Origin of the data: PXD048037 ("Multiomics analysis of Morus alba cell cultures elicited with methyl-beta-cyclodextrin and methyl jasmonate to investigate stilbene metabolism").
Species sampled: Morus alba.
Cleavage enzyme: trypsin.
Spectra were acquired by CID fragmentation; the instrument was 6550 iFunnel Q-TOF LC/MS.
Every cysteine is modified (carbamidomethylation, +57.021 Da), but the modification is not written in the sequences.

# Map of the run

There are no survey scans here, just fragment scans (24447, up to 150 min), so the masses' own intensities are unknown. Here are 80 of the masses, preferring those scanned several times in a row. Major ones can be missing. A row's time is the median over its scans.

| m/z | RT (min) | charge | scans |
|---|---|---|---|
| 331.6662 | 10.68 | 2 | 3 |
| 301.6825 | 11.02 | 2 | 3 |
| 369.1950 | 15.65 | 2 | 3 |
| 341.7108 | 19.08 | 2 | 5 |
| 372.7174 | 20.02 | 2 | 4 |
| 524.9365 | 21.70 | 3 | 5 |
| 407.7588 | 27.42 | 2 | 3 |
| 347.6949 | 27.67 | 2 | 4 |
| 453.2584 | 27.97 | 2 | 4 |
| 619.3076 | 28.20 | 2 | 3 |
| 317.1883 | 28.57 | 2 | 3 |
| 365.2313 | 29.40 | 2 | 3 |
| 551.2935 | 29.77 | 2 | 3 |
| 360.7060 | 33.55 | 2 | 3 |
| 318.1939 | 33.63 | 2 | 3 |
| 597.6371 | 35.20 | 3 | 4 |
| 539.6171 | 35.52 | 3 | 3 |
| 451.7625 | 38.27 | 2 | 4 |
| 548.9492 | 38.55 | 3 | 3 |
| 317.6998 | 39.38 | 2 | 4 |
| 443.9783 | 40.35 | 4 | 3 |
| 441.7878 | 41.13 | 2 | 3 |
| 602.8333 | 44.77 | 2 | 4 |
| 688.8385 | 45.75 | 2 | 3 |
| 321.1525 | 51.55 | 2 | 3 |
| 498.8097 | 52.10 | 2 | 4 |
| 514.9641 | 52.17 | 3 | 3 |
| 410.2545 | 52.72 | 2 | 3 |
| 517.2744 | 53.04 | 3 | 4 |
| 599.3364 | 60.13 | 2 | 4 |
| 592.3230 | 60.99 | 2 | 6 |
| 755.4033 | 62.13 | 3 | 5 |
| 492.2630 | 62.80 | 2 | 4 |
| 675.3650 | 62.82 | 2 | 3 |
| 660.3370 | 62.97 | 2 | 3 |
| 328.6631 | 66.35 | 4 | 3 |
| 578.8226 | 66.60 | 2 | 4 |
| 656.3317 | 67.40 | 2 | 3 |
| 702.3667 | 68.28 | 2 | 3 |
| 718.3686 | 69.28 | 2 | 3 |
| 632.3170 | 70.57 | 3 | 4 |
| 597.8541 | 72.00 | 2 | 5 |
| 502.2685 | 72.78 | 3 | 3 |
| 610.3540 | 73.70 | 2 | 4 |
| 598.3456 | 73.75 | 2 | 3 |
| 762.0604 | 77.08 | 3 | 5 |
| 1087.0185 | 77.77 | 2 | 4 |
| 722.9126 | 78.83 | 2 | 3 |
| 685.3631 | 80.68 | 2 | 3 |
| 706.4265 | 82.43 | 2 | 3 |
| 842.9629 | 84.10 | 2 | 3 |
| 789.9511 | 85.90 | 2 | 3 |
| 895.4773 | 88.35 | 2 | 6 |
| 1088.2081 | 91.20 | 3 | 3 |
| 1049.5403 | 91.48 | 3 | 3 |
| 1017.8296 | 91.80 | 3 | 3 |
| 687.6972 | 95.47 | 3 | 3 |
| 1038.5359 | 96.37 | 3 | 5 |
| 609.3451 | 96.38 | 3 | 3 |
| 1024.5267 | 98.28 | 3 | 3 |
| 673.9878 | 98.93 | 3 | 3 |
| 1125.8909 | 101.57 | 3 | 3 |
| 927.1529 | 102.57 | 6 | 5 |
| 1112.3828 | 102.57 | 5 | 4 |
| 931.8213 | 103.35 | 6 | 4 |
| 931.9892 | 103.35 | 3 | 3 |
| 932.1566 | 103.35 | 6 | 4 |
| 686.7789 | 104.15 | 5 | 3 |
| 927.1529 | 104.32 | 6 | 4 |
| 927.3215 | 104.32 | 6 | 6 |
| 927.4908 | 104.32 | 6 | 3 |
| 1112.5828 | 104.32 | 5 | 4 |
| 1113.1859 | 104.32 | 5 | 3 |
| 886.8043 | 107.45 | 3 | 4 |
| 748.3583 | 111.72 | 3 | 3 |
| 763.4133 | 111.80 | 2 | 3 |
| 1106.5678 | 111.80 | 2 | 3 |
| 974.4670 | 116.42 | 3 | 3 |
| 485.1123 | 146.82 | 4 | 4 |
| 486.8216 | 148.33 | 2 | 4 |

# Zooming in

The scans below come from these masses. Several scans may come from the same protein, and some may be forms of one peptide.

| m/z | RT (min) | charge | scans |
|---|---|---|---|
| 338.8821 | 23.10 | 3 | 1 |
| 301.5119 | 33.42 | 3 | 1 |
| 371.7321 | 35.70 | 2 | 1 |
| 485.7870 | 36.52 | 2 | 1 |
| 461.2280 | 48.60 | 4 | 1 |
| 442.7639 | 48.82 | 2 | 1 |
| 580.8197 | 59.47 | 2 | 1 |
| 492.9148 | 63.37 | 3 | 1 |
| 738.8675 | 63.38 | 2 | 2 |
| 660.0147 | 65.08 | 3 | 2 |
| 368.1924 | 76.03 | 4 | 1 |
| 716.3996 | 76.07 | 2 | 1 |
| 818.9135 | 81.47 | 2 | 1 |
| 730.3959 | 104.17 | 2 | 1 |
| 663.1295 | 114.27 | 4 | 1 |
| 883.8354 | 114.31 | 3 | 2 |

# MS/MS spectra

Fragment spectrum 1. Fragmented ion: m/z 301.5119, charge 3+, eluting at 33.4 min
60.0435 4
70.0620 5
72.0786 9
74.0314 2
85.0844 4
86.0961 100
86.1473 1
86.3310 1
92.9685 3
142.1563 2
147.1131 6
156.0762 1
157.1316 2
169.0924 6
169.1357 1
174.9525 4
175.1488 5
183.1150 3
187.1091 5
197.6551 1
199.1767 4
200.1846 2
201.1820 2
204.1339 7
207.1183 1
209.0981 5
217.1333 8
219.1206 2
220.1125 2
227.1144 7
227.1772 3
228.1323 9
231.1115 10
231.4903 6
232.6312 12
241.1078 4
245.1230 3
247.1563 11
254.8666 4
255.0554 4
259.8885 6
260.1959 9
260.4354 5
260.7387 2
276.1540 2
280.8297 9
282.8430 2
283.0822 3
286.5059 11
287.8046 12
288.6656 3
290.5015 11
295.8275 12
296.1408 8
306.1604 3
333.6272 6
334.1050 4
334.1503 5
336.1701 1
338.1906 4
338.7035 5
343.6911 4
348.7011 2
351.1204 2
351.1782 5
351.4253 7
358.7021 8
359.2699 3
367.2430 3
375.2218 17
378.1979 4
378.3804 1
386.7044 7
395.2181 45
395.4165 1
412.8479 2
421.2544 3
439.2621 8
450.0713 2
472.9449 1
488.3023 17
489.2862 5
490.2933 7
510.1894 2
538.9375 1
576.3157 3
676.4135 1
Shortlist:
1) INVHLVAH (prob. 0.95)
What each peak is: 86.0961 (L/I immonium); 395.2181 (y7(2+)); 232.6312 (b4(2+)); 228.1323 (b2); 72.0786 (V immonium); 439.2621 (y4); 386.7044 (y7-17(2+)); 227.1144 (y2); 338.7035 (b6(2+)); 576.3157 (y5); 288.6656 (y5(2+)); 421.2544 (y4-18); 676.4135 (b6); 156.0762 (y1)

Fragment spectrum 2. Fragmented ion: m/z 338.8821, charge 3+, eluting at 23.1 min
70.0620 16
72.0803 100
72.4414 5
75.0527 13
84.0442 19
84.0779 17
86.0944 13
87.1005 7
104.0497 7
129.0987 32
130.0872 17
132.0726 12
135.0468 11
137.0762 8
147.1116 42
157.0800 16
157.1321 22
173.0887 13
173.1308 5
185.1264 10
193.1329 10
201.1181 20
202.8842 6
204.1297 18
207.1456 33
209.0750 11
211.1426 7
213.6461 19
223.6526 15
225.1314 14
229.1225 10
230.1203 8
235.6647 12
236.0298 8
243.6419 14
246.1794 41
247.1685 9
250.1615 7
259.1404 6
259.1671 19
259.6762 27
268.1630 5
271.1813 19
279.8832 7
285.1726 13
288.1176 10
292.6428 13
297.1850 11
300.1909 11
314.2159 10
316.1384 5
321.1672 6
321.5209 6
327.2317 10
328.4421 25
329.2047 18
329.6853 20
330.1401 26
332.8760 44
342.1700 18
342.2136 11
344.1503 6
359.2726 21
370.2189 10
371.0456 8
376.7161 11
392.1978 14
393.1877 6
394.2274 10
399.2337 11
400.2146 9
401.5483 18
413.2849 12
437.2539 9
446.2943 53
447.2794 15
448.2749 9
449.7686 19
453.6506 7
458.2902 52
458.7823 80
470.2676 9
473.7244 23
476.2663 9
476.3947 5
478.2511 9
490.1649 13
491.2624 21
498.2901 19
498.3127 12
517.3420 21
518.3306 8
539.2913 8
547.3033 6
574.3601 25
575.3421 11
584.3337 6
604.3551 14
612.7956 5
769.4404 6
Shortlist:
1) VKNVGASLVK (prob. 0.99)
What each peak is: 72.0803 (V immonium); 446.2943 (y4); 458.2902 (y9(2+)); 332.8760 (precursor-18(3+)); 147.1116 (y1); 246.1794 (y2); 574.3601 (y6); 517.3420 (y5); 449.7686 (y9-17(2+)); 259.1671 (y5(2+)); 130.0872 (y1-17); 223.6526 (y4(2+)); 285.1726 (b6(2+)); 86.0944 (L/I immonium); 498.3127 (b5); 376.7161 (b8-17(2+)); 342.2136 (b3); 300.1909 (internal SLV); 399.2337 (internal KNVG); 314.2159 (a3); 250.1615 (y5-18(2+)); 211.1426 (b2-17)

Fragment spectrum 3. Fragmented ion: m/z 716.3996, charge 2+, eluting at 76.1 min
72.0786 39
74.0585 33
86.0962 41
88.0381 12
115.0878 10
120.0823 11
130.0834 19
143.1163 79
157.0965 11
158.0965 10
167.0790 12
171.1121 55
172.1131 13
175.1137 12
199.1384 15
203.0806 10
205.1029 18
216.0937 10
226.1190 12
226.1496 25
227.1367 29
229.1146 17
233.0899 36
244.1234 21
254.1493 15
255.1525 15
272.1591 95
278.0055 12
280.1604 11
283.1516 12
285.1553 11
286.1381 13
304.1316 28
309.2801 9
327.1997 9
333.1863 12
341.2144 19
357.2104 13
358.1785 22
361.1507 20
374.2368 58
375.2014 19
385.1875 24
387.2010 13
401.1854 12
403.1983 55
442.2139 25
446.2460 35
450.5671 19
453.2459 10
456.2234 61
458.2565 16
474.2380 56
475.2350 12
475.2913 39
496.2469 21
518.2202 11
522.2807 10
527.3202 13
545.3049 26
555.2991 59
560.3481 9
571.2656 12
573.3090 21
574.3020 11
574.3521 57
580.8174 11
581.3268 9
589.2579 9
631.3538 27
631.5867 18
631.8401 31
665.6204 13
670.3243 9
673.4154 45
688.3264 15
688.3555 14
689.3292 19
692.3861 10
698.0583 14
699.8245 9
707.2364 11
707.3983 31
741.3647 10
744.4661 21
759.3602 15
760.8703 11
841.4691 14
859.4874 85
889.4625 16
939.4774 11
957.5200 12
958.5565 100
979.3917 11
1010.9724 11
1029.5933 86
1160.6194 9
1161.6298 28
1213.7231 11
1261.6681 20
Shortlist:
1) GITMAVDAVVTNLK (prob. 0.99)
What each peak is: 958.5565 (y9); 272.1591 (b3); 1029.5933 (y10); 859.4874 (y8); 143.1163 (a2); 456.2234 (b5-18); 555.2991 (b6-18); 374.2368 (y3); 574.3521 (y5); 474.2380 (b5); 403.1983 (b4); 171.1121 (b2); 673.4154 (y6); 86.0962 (L/I immonium); 72.0786 (V immonium); 475.2913 (y4); 74.0585 (T immonium); 707.3983 (precursor-18(2+)); 304.1316 (internal TMA); 631.3538 (y12(2+)); 385.1875 (b4-18); 744.4661 (y7); 573.3090 (b6); 1261.6681 (y12); 375.2014 (a4); 458.2565 (y4-17); 759.3602 (b8); 688.3264 (b7); 254.1493 (b3-18); 841.4691 (y8-18); 357.2104 (y3-17); 172.1131 (b2 M+1); 286.1381 (internal AVD); 88.0381 (D immonium); 957.5200 (b10); 580.8174 (y11(2+)); 741.3647 (b8-18); 1160.6194 (y11); 670.3243 (b7-18)

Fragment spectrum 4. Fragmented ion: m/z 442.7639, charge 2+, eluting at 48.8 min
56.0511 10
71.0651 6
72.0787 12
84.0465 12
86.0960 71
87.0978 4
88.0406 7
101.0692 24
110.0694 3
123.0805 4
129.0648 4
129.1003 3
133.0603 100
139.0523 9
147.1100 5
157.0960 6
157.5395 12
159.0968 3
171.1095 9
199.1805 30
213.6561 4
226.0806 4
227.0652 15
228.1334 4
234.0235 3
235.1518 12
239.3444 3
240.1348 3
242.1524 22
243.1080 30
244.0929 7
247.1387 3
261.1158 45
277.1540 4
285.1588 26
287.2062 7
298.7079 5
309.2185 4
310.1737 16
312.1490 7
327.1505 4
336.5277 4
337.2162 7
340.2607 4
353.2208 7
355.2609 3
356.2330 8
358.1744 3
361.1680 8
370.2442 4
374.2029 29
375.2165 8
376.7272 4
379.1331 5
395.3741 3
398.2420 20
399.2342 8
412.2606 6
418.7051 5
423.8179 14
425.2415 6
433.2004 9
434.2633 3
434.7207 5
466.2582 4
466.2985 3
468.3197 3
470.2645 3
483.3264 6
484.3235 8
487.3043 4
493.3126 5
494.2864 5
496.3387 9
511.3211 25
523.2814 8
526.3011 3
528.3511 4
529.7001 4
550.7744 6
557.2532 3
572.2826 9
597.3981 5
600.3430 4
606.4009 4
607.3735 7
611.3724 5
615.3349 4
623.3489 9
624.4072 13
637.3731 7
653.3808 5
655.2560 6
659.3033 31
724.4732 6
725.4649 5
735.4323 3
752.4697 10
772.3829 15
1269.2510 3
Shortlist:
1) IGVQIIQN (prob. 0.99)
What each peak is: 133.0603 (y1); 86.0960 (L/I immonium); 261.1158 (y2); 243.1080 (y2-18); 374.2029 (y3); 511.3211 (b5); 101.0692 (Q immonium); 398.2420 (b4); 624.4072 (b6); 72.0787 (V immonium); 752.4697 (b7); 171.1095 (b2); 607.3735 (b6-17); 244.0929 (y2-17); 724.4732 (a7); 483.3264 (a5); 493.3126 (b5-18); 370.2442 (a4); 606.4009 (b6-18); 615.3349 (y5); 87.0978 (L/I immonium M+1); 735.4323 (b7-17); 470.2645 (y4-17)

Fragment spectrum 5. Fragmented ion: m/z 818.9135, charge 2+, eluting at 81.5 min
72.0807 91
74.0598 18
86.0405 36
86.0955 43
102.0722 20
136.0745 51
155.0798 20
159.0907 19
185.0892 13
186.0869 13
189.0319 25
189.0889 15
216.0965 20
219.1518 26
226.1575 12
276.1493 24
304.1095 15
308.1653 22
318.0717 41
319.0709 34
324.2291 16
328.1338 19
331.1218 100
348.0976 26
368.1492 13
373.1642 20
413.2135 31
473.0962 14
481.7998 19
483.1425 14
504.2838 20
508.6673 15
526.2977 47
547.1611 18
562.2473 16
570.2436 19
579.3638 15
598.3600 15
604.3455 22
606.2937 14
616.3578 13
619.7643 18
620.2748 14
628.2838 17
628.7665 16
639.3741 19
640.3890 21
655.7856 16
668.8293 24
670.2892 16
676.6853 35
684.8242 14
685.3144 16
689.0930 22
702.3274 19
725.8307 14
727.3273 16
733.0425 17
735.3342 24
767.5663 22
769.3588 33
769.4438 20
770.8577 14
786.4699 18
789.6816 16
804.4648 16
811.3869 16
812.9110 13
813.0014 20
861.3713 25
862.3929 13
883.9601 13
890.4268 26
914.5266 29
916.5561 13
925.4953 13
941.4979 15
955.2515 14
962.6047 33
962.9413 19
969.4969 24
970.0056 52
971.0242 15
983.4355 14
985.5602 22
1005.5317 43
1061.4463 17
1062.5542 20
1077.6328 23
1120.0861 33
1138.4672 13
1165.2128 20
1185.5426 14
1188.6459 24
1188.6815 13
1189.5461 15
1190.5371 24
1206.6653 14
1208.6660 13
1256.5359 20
Shortlist:
1) (+27.99)-CELEDPLILIHEK (prob. 0.40)
What each peak is: 526.2977 (y4); 86.0955 (L/I immonium); 318.0717 (b2); 962.6047 (y8); 413.2135 (y3); 189.0319 (b1); 1188.6459 (y10-18); 1077.6328 (y9); 639.3741 (y5); 481.7998 (y8(2+)); 1206.6653 (y10)

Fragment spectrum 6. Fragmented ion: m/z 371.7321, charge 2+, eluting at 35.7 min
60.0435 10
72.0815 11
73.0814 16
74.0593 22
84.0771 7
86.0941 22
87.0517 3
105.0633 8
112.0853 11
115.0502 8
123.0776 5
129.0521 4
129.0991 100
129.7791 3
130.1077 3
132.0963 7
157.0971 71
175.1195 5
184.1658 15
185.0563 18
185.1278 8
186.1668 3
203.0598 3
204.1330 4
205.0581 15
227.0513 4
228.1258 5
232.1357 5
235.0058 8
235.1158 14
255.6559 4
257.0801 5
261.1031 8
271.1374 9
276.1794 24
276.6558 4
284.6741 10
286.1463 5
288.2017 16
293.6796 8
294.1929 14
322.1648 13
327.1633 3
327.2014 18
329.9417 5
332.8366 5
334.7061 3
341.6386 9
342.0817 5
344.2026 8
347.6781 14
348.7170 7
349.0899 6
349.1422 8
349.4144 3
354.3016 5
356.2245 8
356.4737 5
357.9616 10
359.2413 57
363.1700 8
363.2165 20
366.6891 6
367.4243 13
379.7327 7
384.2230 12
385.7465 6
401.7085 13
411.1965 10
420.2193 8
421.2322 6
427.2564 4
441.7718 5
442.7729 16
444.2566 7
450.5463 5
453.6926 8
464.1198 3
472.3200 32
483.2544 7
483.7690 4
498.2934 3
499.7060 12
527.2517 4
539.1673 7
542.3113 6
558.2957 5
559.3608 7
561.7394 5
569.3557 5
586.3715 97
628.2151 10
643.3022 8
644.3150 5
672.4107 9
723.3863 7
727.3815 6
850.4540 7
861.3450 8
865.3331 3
Shortlist:
1) GVNLAIR (prob. 0.60)
What each peak is: 586.3715 (y5); 157.0971 (b2); 359.2413 (y3); 472.3200 (y4); 86.0941 (L/I immonium); 363.2165 (precursor-17(2+)); 327.2014 (internal VNL); 288.2017 (y2); 384.2230 (b4); 72.0815 (V immonium); 112.0853 (R-17 immonium); 271.1374 (b3); 175.1195 (y1); 334.7061 (y6-17(2+))

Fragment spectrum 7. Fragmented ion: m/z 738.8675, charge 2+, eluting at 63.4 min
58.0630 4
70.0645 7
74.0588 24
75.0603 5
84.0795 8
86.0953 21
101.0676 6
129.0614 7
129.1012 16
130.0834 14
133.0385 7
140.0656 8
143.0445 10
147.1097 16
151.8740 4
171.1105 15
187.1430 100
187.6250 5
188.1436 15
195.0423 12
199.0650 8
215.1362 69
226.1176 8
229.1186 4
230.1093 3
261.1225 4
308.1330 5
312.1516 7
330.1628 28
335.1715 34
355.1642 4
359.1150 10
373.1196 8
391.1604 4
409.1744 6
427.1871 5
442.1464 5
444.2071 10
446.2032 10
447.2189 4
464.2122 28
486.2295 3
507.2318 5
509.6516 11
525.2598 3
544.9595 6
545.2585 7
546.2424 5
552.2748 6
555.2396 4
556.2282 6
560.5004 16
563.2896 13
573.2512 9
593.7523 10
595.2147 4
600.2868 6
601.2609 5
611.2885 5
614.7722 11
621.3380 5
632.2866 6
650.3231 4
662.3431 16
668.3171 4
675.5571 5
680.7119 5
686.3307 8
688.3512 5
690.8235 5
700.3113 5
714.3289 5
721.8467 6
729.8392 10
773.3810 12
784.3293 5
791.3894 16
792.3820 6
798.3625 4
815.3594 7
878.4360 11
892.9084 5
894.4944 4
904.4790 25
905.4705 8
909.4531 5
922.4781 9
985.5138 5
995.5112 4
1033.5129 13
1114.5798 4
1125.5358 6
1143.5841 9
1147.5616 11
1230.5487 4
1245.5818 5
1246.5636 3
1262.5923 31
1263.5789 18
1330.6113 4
Shortlist:
1) TLDNELEVVEGMK (prob. 0.99)
What each peak is: 187.1430 (a2); 215.1362 (b2); 335.1715 (y3); 1262.5923 (y11); 330.1628 (b3); 464.2122 (y4); 904.4790 (y8); 74.0588 (a1); 86.0953 (L/I immonium); 662.3431 (y6); 791.3894 (y7); 129.1012 (y1-18); 147.1097 (y1); 130.0834 (y1-17); 563.2896 (y5); 1033.5129 (y9); 773.3810 (y7-18); 1147.5616 (y10); 444.2071 (b4); 359.1150 (internal DNE); 446.2032 (y4-18); 573.2512 (b5); 84.0795 (K-17 immonium); 686.3307 (b6); 815.3594 (b7); 312.1516 (b3-18); 1125.5358 (b10-17); 556.2282 (b5-17); 427.1871 (b4-17); 1245.5818 (y11-17); 688.3512 (y12(2+)); 798.3625 (b7-17); 995.5112 (b9-18); 555.2396 (b5-18); 668.3171 (b6-18); 229.1186 (internal LD); 261.1225 (y2-17); 1330.6113 (b12)

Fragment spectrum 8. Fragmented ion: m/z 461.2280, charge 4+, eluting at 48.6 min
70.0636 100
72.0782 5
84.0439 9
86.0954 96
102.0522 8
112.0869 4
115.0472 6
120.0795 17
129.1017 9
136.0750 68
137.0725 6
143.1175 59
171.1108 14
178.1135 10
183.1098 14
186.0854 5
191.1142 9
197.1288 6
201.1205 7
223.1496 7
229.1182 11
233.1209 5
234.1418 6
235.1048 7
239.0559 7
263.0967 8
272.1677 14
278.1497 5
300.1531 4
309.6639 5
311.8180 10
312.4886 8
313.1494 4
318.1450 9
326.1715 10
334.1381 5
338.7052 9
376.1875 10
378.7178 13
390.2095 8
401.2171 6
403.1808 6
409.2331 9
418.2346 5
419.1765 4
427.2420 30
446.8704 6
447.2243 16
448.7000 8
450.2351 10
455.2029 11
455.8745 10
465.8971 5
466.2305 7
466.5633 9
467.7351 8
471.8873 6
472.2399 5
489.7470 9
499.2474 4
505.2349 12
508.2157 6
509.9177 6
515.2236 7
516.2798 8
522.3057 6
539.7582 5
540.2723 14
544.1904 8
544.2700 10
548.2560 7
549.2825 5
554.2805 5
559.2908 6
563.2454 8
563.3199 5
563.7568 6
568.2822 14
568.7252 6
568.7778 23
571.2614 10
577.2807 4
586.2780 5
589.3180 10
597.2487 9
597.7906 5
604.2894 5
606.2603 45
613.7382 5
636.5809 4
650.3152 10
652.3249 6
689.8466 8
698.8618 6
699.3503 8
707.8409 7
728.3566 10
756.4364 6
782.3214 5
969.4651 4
Shortlist: unknown

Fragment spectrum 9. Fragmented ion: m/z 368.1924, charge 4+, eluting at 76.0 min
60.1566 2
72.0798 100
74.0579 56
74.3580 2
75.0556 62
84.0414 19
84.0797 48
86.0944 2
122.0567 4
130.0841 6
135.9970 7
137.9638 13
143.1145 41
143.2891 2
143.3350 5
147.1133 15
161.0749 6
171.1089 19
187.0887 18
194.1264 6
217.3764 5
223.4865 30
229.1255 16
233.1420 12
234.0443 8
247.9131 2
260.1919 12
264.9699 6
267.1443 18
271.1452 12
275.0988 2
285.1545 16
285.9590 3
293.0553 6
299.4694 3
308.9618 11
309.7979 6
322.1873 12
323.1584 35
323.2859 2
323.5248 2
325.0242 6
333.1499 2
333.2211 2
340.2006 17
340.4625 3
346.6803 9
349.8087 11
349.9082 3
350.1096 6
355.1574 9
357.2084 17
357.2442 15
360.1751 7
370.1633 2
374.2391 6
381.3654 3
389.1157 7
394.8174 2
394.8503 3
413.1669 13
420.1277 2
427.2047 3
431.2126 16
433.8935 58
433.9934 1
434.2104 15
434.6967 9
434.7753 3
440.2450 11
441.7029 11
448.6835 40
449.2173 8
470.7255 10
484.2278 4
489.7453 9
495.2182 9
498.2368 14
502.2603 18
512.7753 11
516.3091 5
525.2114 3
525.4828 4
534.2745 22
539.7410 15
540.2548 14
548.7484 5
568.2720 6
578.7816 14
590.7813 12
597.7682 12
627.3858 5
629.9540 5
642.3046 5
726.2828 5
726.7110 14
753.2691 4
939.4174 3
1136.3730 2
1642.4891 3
Shortlist:
1) GITMAVDAVVTNLK with a potassium ion in place of a proton (+37.956 Da); the site is not settled (prob. 0.40)
What each peak is: 72.0798 (V immonium); 84.0797 (K-17 immonium); 143.1145 (a2); 534.2745 (y10(2+)); 171.1089 (b2); 357.2084 (y3-17); 147.1133 (y1); 260.1919 (y2); 590.7813 (y11-18(2+)); 489.7453 (y9-18(2+)); 449.2173 (y8(2+)); 130.0841 (y1-17); 374.2391 (y3); 726.2828 (b7); 86.0944 (L/I immonium)

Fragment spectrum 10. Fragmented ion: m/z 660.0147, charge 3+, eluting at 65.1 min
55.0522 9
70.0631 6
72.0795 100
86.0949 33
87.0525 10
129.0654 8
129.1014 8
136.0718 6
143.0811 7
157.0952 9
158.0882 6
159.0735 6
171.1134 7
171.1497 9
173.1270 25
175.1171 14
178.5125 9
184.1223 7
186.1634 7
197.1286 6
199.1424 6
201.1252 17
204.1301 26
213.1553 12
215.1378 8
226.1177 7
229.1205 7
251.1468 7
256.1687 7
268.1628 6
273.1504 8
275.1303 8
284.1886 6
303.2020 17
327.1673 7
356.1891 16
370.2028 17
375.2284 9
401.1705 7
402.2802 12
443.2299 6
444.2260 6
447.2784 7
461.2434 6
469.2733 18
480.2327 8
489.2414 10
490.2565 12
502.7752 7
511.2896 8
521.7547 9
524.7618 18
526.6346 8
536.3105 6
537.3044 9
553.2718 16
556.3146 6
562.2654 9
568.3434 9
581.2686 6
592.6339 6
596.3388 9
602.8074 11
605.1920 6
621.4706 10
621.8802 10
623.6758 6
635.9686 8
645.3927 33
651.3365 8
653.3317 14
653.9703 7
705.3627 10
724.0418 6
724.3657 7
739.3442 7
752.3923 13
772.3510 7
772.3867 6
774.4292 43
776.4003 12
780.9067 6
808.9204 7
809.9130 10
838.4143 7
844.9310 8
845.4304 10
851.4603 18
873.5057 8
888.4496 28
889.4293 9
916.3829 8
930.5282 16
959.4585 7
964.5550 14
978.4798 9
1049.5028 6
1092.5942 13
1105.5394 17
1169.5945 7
Shortlist:
1) MPVYTIASNAGVEGSVVVGK (prob. 0.90)
What each peak is: 72.0795 (V immonium); 774.4292 (y8); 645.3927 (y7); 86.0949 (L/I immonium); 1105.5394 (b11); 303.2020 (y3); 930.5282 (y10); 776.4003 (b7); 705.3627 (b6); 845.4304 (b8-18); 873.5057 (y9); 129.1014 (y1-18); 959.4585 (b9-18); 70.0631 (P immonium)

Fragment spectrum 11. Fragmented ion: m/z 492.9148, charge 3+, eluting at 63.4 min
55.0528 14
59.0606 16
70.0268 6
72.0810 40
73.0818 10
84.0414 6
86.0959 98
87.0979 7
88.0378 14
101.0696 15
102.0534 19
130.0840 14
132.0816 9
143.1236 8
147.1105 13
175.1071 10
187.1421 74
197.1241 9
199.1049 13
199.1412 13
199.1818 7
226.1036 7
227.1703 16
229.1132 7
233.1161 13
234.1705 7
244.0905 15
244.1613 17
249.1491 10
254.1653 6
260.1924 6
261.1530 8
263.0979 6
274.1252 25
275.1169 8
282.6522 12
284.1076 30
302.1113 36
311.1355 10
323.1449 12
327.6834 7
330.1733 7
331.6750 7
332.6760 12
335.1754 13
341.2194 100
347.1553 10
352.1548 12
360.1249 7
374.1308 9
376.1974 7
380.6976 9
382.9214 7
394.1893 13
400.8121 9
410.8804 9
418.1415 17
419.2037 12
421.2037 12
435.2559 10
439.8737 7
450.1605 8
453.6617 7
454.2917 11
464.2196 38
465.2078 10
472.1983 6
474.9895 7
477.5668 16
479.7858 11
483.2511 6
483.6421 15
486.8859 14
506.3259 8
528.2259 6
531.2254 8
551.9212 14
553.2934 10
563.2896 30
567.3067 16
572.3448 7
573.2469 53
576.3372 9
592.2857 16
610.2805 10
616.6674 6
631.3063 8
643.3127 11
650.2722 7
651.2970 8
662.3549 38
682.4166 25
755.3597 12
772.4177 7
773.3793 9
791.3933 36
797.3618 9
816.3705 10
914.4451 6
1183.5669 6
Same neutral mass as scan 7, at another charge and at about the same time. Recurring here: scan 7's b5, y1, y3, y4, y5, y6 and y7.
Shortlist:
1) TLDNELEVVEGMK (prob. 0.99)
What each peak is: 86.0959 (L/I immonium); 187.1421 (a2); 573.2469 (b5); 72.0810 (V immonium); 662.3549 (y6); 464.2196 (y4); 791.3933 (y7); 563.2896 (y5); 102.0534 (E immonium); 88.0378 (D immonium); 130.0840 (y1-17); 147.1105 (y1); 335.1754 (y3); 797.3618 (b7-18); 773.3793 (y7-18); 87.0979 (L/I immonium M+1); 331.6750 (y6(2+)); 914.4451 (b8)

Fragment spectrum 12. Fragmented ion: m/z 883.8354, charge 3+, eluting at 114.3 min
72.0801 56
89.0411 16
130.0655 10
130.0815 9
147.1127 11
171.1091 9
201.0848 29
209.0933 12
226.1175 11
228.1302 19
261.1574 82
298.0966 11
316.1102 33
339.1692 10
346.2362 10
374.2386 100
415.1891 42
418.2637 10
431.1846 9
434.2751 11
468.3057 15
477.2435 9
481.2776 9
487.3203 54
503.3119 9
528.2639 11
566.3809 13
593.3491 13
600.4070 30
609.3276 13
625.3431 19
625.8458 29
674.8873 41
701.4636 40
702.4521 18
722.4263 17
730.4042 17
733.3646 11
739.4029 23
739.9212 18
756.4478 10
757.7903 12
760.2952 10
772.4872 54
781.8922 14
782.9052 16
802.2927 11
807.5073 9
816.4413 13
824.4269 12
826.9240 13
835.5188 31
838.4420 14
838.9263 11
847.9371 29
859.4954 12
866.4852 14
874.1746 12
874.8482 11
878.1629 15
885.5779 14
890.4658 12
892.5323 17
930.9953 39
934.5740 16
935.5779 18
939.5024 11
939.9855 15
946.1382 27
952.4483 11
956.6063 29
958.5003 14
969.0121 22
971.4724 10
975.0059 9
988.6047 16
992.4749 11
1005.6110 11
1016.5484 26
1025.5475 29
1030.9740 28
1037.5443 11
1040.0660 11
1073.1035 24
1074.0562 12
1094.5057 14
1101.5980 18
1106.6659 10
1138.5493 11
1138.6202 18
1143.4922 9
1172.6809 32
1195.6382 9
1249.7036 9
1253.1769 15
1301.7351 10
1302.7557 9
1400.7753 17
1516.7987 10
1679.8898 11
Shortlist:
1) NQRPLLIVAEDVESEALATLIINK (prob. 0.99)
What each peak is: 374.2386 (y3); 261.1574 (y2); 72.0801 (V immonium); 772.4872 (y7); 487.3203 (y4); 674.8873 (b12(2+)); 701.4636 (y6); 930.9953 (b17-17(2+)); 316.1102 (internal AED); 1172.6809 (y11); 835.5188 (b7); 600.4070 (y5); 956.6063 (y9); 1025.5475 (b19(2+)); 201.0848 (internal AE); 1016.5484 (b19-18(2+)); 739.4029 (b13(2+)); 625.3431 (b11(2+)); 935.5779 (b8 M+1); 1138.6202 (b21(2+)); 730.4042 (b13-18(2+)); 722.4263 (b6); 1400.7753 (y13); 988.6047 (b9-17); 934.5740 (b8); 782.9052 (b14(2+)); 878.1629 (precursor-17(3+)); 838.4420 (b15-18(2+)); 885.5779 (y8); 1005.6110 (b9); 147.1127 (y1); 939.5024 (b17(2+)); 838.9263 (b15-17(2+)); 1301.7351 (y12); 418.2637 (b7(2+)); 503.3119 (b9(2+)); 1249.7036 (b11); 975.0059 (b18(2+))

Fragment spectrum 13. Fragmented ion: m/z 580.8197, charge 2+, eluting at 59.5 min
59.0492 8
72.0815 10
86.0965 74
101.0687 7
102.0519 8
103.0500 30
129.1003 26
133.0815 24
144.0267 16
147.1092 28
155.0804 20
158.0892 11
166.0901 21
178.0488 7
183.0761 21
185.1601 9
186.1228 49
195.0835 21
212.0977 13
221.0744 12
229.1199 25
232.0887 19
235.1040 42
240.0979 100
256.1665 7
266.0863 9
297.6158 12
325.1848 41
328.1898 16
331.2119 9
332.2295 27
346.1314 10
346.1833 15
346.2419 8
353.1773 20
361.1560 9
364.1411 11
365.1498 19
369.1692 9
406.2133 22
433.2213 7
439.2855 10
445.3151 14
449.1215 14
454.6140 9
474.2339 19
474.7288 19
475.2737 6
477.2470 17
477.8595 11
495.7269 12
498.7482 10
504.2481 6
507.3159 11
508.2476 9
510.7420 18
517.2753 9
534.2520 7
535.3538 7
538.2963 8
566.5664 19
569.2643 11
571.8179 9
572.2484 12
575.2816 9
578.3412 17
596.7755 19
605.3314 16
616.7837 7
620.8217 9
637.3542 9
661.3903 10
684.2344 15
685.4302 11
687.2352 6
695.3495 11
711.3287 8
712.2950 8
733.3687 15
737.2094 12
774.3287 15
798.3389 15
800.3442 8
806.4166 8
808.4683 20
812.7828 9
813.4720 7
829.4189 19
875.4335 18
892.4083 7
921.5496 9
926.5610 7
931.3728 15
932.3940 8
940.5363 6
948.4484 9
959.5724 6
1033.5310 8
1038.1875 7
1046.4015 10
Shortlist:
1) (+27.99)-GPGLFSEIGKK (prob. 0.85)
What each peak is: 240.0979 (b3); 86.0965 (L/I immonium); 332.2295 (y3); 183.0761 (b2); 353.1773 (b4); 808.4683 (y7); 155.0804 (a2); 829.4189 (b8); 445.3151 (y4); 569.2643 (b6-18); 661.3903 (y6); 921.5496 (y8); 571.8179 (precursor-18(2+))

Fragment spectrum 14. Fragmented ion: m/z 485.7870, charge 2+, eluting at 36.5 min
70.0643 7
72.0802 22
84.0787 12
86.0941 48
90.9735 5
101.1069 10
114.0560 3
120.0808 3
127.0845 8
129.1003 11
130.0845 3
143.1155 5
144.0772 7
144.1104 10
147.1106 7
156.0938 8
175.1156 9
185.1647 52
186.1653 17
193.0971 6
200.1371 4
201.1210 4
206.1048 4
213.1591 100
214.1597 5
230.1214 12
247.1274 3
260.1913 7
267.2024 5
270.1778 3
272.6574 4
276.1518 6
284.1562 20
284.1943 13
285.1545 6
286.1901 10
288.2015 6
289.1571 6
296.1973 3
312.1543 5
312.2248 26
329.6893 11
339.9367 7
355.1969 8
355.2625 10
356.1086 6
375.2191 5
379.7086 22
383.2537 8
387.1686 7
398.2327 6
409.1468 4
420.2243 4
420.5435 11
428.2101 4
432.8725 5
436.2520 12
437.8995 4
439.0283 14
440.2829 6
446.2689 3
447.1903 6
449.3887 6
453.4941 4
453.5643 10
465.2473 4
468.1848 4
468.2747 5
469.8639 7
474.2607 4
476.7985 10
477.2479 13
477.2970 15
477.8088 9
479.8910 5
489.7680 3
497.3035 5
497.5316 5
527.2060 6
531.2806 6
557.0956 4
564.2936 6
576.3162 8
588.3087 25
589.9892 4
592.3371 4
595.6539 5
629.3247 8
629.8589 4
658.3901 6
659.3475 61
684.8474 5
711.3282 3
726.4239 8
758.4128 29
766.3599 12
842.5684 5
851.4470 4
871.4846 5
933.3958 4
Shortlist:
1) VLVAGGLGER (prob. 0.99)
What each peak is: 213.1591 (b2); 659.3475 (y7); 185.1647 (a2); 86.0941 (L/I immonium); 758.4128 (y8); 312.2248 (b3); 588.3087 (y6); 72.0802 (V immonium); 379.7086 (y8(2+)); 284.1943 (internal LVA); 436.2520 (y9(2+)); 175.1156 (y1); 531.2806 (y5); 440.2829 (b5); 285.1545 (internal VAGG); 871.4846 (y9); 497.3035 (b6); 474.2607 (y4)

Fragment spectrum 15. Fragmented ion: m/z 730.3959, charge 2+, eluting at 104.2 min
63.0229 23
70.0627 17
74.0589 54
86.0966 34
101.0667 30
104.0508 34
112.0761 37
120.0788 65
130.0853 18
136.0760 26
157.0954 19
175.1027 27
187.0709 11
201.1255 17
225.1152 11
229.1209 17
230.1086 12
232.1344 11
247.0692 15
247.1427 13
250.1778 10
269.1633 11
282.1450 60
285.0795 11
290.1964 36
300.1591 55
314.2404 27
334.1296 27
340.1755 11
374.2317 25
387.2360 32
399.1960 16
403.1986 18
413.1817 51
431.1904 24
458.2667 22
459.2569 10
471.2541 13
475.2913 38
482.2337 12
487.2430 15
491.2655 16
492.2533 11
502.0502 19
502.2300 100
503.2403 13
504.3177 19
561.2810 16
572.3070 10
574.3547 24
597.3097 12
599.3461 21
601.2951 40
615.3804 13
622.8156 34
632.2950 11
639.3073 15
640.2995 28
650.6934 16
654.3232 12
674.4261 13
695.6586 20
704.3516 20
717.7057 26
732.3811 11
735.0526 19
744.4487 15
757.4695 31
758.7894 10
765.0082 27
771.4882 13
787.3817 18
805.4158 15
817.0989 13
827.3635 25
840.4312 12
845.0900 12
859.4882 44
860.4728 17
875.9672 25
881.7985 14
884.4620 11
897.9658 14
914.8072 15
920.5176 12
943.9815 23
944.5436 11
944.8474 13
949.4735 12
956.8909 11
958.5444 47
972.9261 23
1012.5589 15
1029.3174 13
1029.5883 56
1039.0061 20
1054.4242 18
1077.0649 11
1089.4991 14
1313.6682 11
Against scan 3, this peptide measures about 27.99 Da heavier. The peaks in common include scan 3's y3, y4, y5, y7, y8, y9 and y10. Moved by the same mass: that scan's b3 to 300.1591, b4 to 431.1904, b5 to 502.2300, b6 to 601.2951.
Shortlist:
1) (+27.99)-GITMAVDAVVTNLK (prob. 0.90)
What each peak is: 502.2300 (b5); 282.1450 (b3-18); 1029.5883 (y10); 300.1591 (b3); 74.0589 (T immonium); 413.1817 (b4-18); 958.5444 (y9); 859.4882 (y8); 601.2951 (b6); 475.2913 (y4); 622.8156 (y12-17(2+)); 104.0508 (M immonium); 86.0966 (L/I immonium); 374.2317 (y3); 431.1904 (b4); 574.3547 (y5); 458.2667 (y4-17); 403.1986 (a4); 130.0853 (y1-17); 744.4487 (y7); 1012.5589 (y10-17); 1313.6682 (b13); 572.3070 (y11-17(2+))

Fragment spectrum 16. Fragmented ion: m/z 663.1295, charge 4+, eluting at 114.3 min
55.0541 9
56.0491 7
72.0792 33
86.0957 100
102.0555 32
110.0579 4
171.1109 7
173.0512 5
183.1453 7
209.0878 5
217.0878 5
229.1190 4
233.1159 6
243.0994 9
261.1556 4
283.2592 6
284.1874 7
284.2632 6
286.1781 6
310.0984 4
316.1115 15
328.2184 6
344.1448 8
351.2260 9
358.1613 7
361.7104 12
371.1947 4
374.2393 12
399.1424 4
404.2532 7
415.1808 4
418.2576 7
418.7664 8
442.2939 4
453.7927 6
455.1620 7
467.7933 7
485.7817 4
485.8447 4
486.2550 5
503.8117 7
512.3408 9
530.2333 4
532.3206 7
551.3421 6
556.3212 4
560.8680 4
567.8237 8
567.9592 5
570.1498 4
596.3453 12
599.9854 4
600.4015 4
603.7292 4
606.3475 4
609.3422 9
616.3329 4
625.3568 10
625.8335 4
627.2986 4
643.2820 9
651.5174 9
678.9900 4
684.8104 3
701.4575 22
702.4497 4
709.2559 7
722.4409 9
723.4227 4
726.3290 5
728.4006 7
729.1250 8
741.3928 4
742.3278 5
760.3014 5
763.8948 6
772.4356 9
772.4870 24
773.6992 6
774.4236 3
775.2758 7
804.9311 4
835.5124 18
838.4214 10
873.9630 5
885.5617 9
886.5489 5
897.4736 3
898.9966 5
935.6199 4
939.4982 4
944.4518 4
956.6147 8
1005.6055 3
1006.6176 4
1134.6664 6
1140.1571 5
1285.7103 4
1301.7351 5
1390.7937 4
Same neutral mass as scan 12, in a different charge state and at about the same time. Recurring here: scan 12's y2, y3, y5, y6, y7, y8, y9 and y12.
Shortlist:
1) NQRPLLIVAEDVESEALATLIINK (prob. 0.99)
What each peak is: 86.0957 (L/I immonium); 72.0792 (V immonium); 102.0555 (E immonium); 772.4870 (y7); 701.4575 (y6); 835.5124 (b7); 316.1115 (internal AED); 374.2393 (y3); 625.3568 (b11(2+)); 838.4214 (b15-18(2+)); 722.4409 (b6); 351.2260 (y6(2+)); 609.3422 (b5); 885.5617 (y8); 344.1448 (internal EDV); 956.6147 (y9); 418.2576 (b7(2+)); 171.1109 (internal VA); 467.7933 (b8(2+)); 1134.6664 (b10); 873.9630 (b16-18(2+)); 898.9966 (y17-18(2+)); 1301.7351 (y12); 415.1808 (internal VAED); 229.1190 (internal VE); 600.4015 (y5); 939.4982 (b17(2+)); 616.3329 (b11-18(2+)); 261.1556 (y2); 1006.6176 (b9 M+1); 1005.6055 (b9)

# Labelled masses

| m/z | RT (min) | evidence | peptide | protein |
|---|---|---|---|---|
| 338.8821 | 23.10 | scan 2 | VKNVGASLVK | Chaperonin CPN60-2 (W9SB24) |
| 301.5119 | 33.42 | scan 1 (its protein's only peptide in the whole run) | INVHLVAH | Lysosomal alpha-mannosidase (W9RB72) (rests on one peptide) |
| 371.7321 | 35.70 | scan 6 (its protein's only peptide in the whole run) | GVNLAIR (uncertain) | Bifunctional glutamate/proline--tRNA ligase (W9S198), if the peptide is right (rests on one peptide) |
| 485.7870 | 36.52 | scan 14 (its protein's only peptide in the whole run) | VLVAGGLGER | UDP-sugar pyrophospharylase (W9QCQ5) (rests on one peptide) |
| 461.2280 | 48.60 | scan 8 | unknown | - |
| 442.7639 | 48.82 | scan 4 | IGVQIIQN | Chaperonin CPN60-2 (W9SB24) |
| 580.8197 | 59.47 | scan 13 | (+27.99)-GPGLFSEIGKK | Mitochondrial outer membrane protein porin 2 (W9RIY9) |
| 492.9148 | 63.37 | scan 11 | TLDNELEVVEGMK | Chaperonin CPN60-2 (W9SB24) |
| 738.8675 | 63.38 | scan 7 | TLDNELEVVEGMK | Chaperonin CPN60-2 (W9SB24) |
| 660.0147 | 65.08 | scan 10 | MPVYTIASNAGVEGSVVVGK | Chaperonin CPN60-2 (W9SB24) |
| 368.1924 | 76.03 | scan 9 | GITMAVDAVVTNLK + a potassium ion in place of a proton (+37.956 Da) (site open) (only a guess) | Chaperonin CPN60-2 (W9SB24), if the peptide is right |
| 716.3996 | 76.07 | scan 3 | GITMAVDAVVTNLK | Chaperonin CPN60-2 (W9SB24) |
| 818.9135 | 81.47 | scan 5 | (+27.99)-CELEDPLILIHEK (only a guess) | Chaperonin CPN60-2 (W9SB24), if the peptide is right |
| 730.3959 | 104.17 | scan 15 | (+27.99)-GITMAVDAVVTNLK | Chaperonin CPN60-2 (W9SB24) |
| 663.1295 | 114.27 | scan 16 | NQRPLLIVAEDVESEALATLIINK | Chaperonin CPN60-2 (W9SB24) |
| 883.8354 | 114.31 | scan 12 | NQRPLLIVAEDVESEALATLIINK | Chaperonin CPN60-2 (W9SB24) |

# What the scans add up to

- Scans 2, 3, 4, 7, 10, 11, 12, 15 and 16: 6 peptides of Chaperonin CPN60-2 (L484_015157, W9SB24, Morus notabilis). These scans cover residues 97-106, 150-163, 213-225, 274-297, 469-476 and 480-499 of its 574 residues. Scans 5 and 9 may belong here too.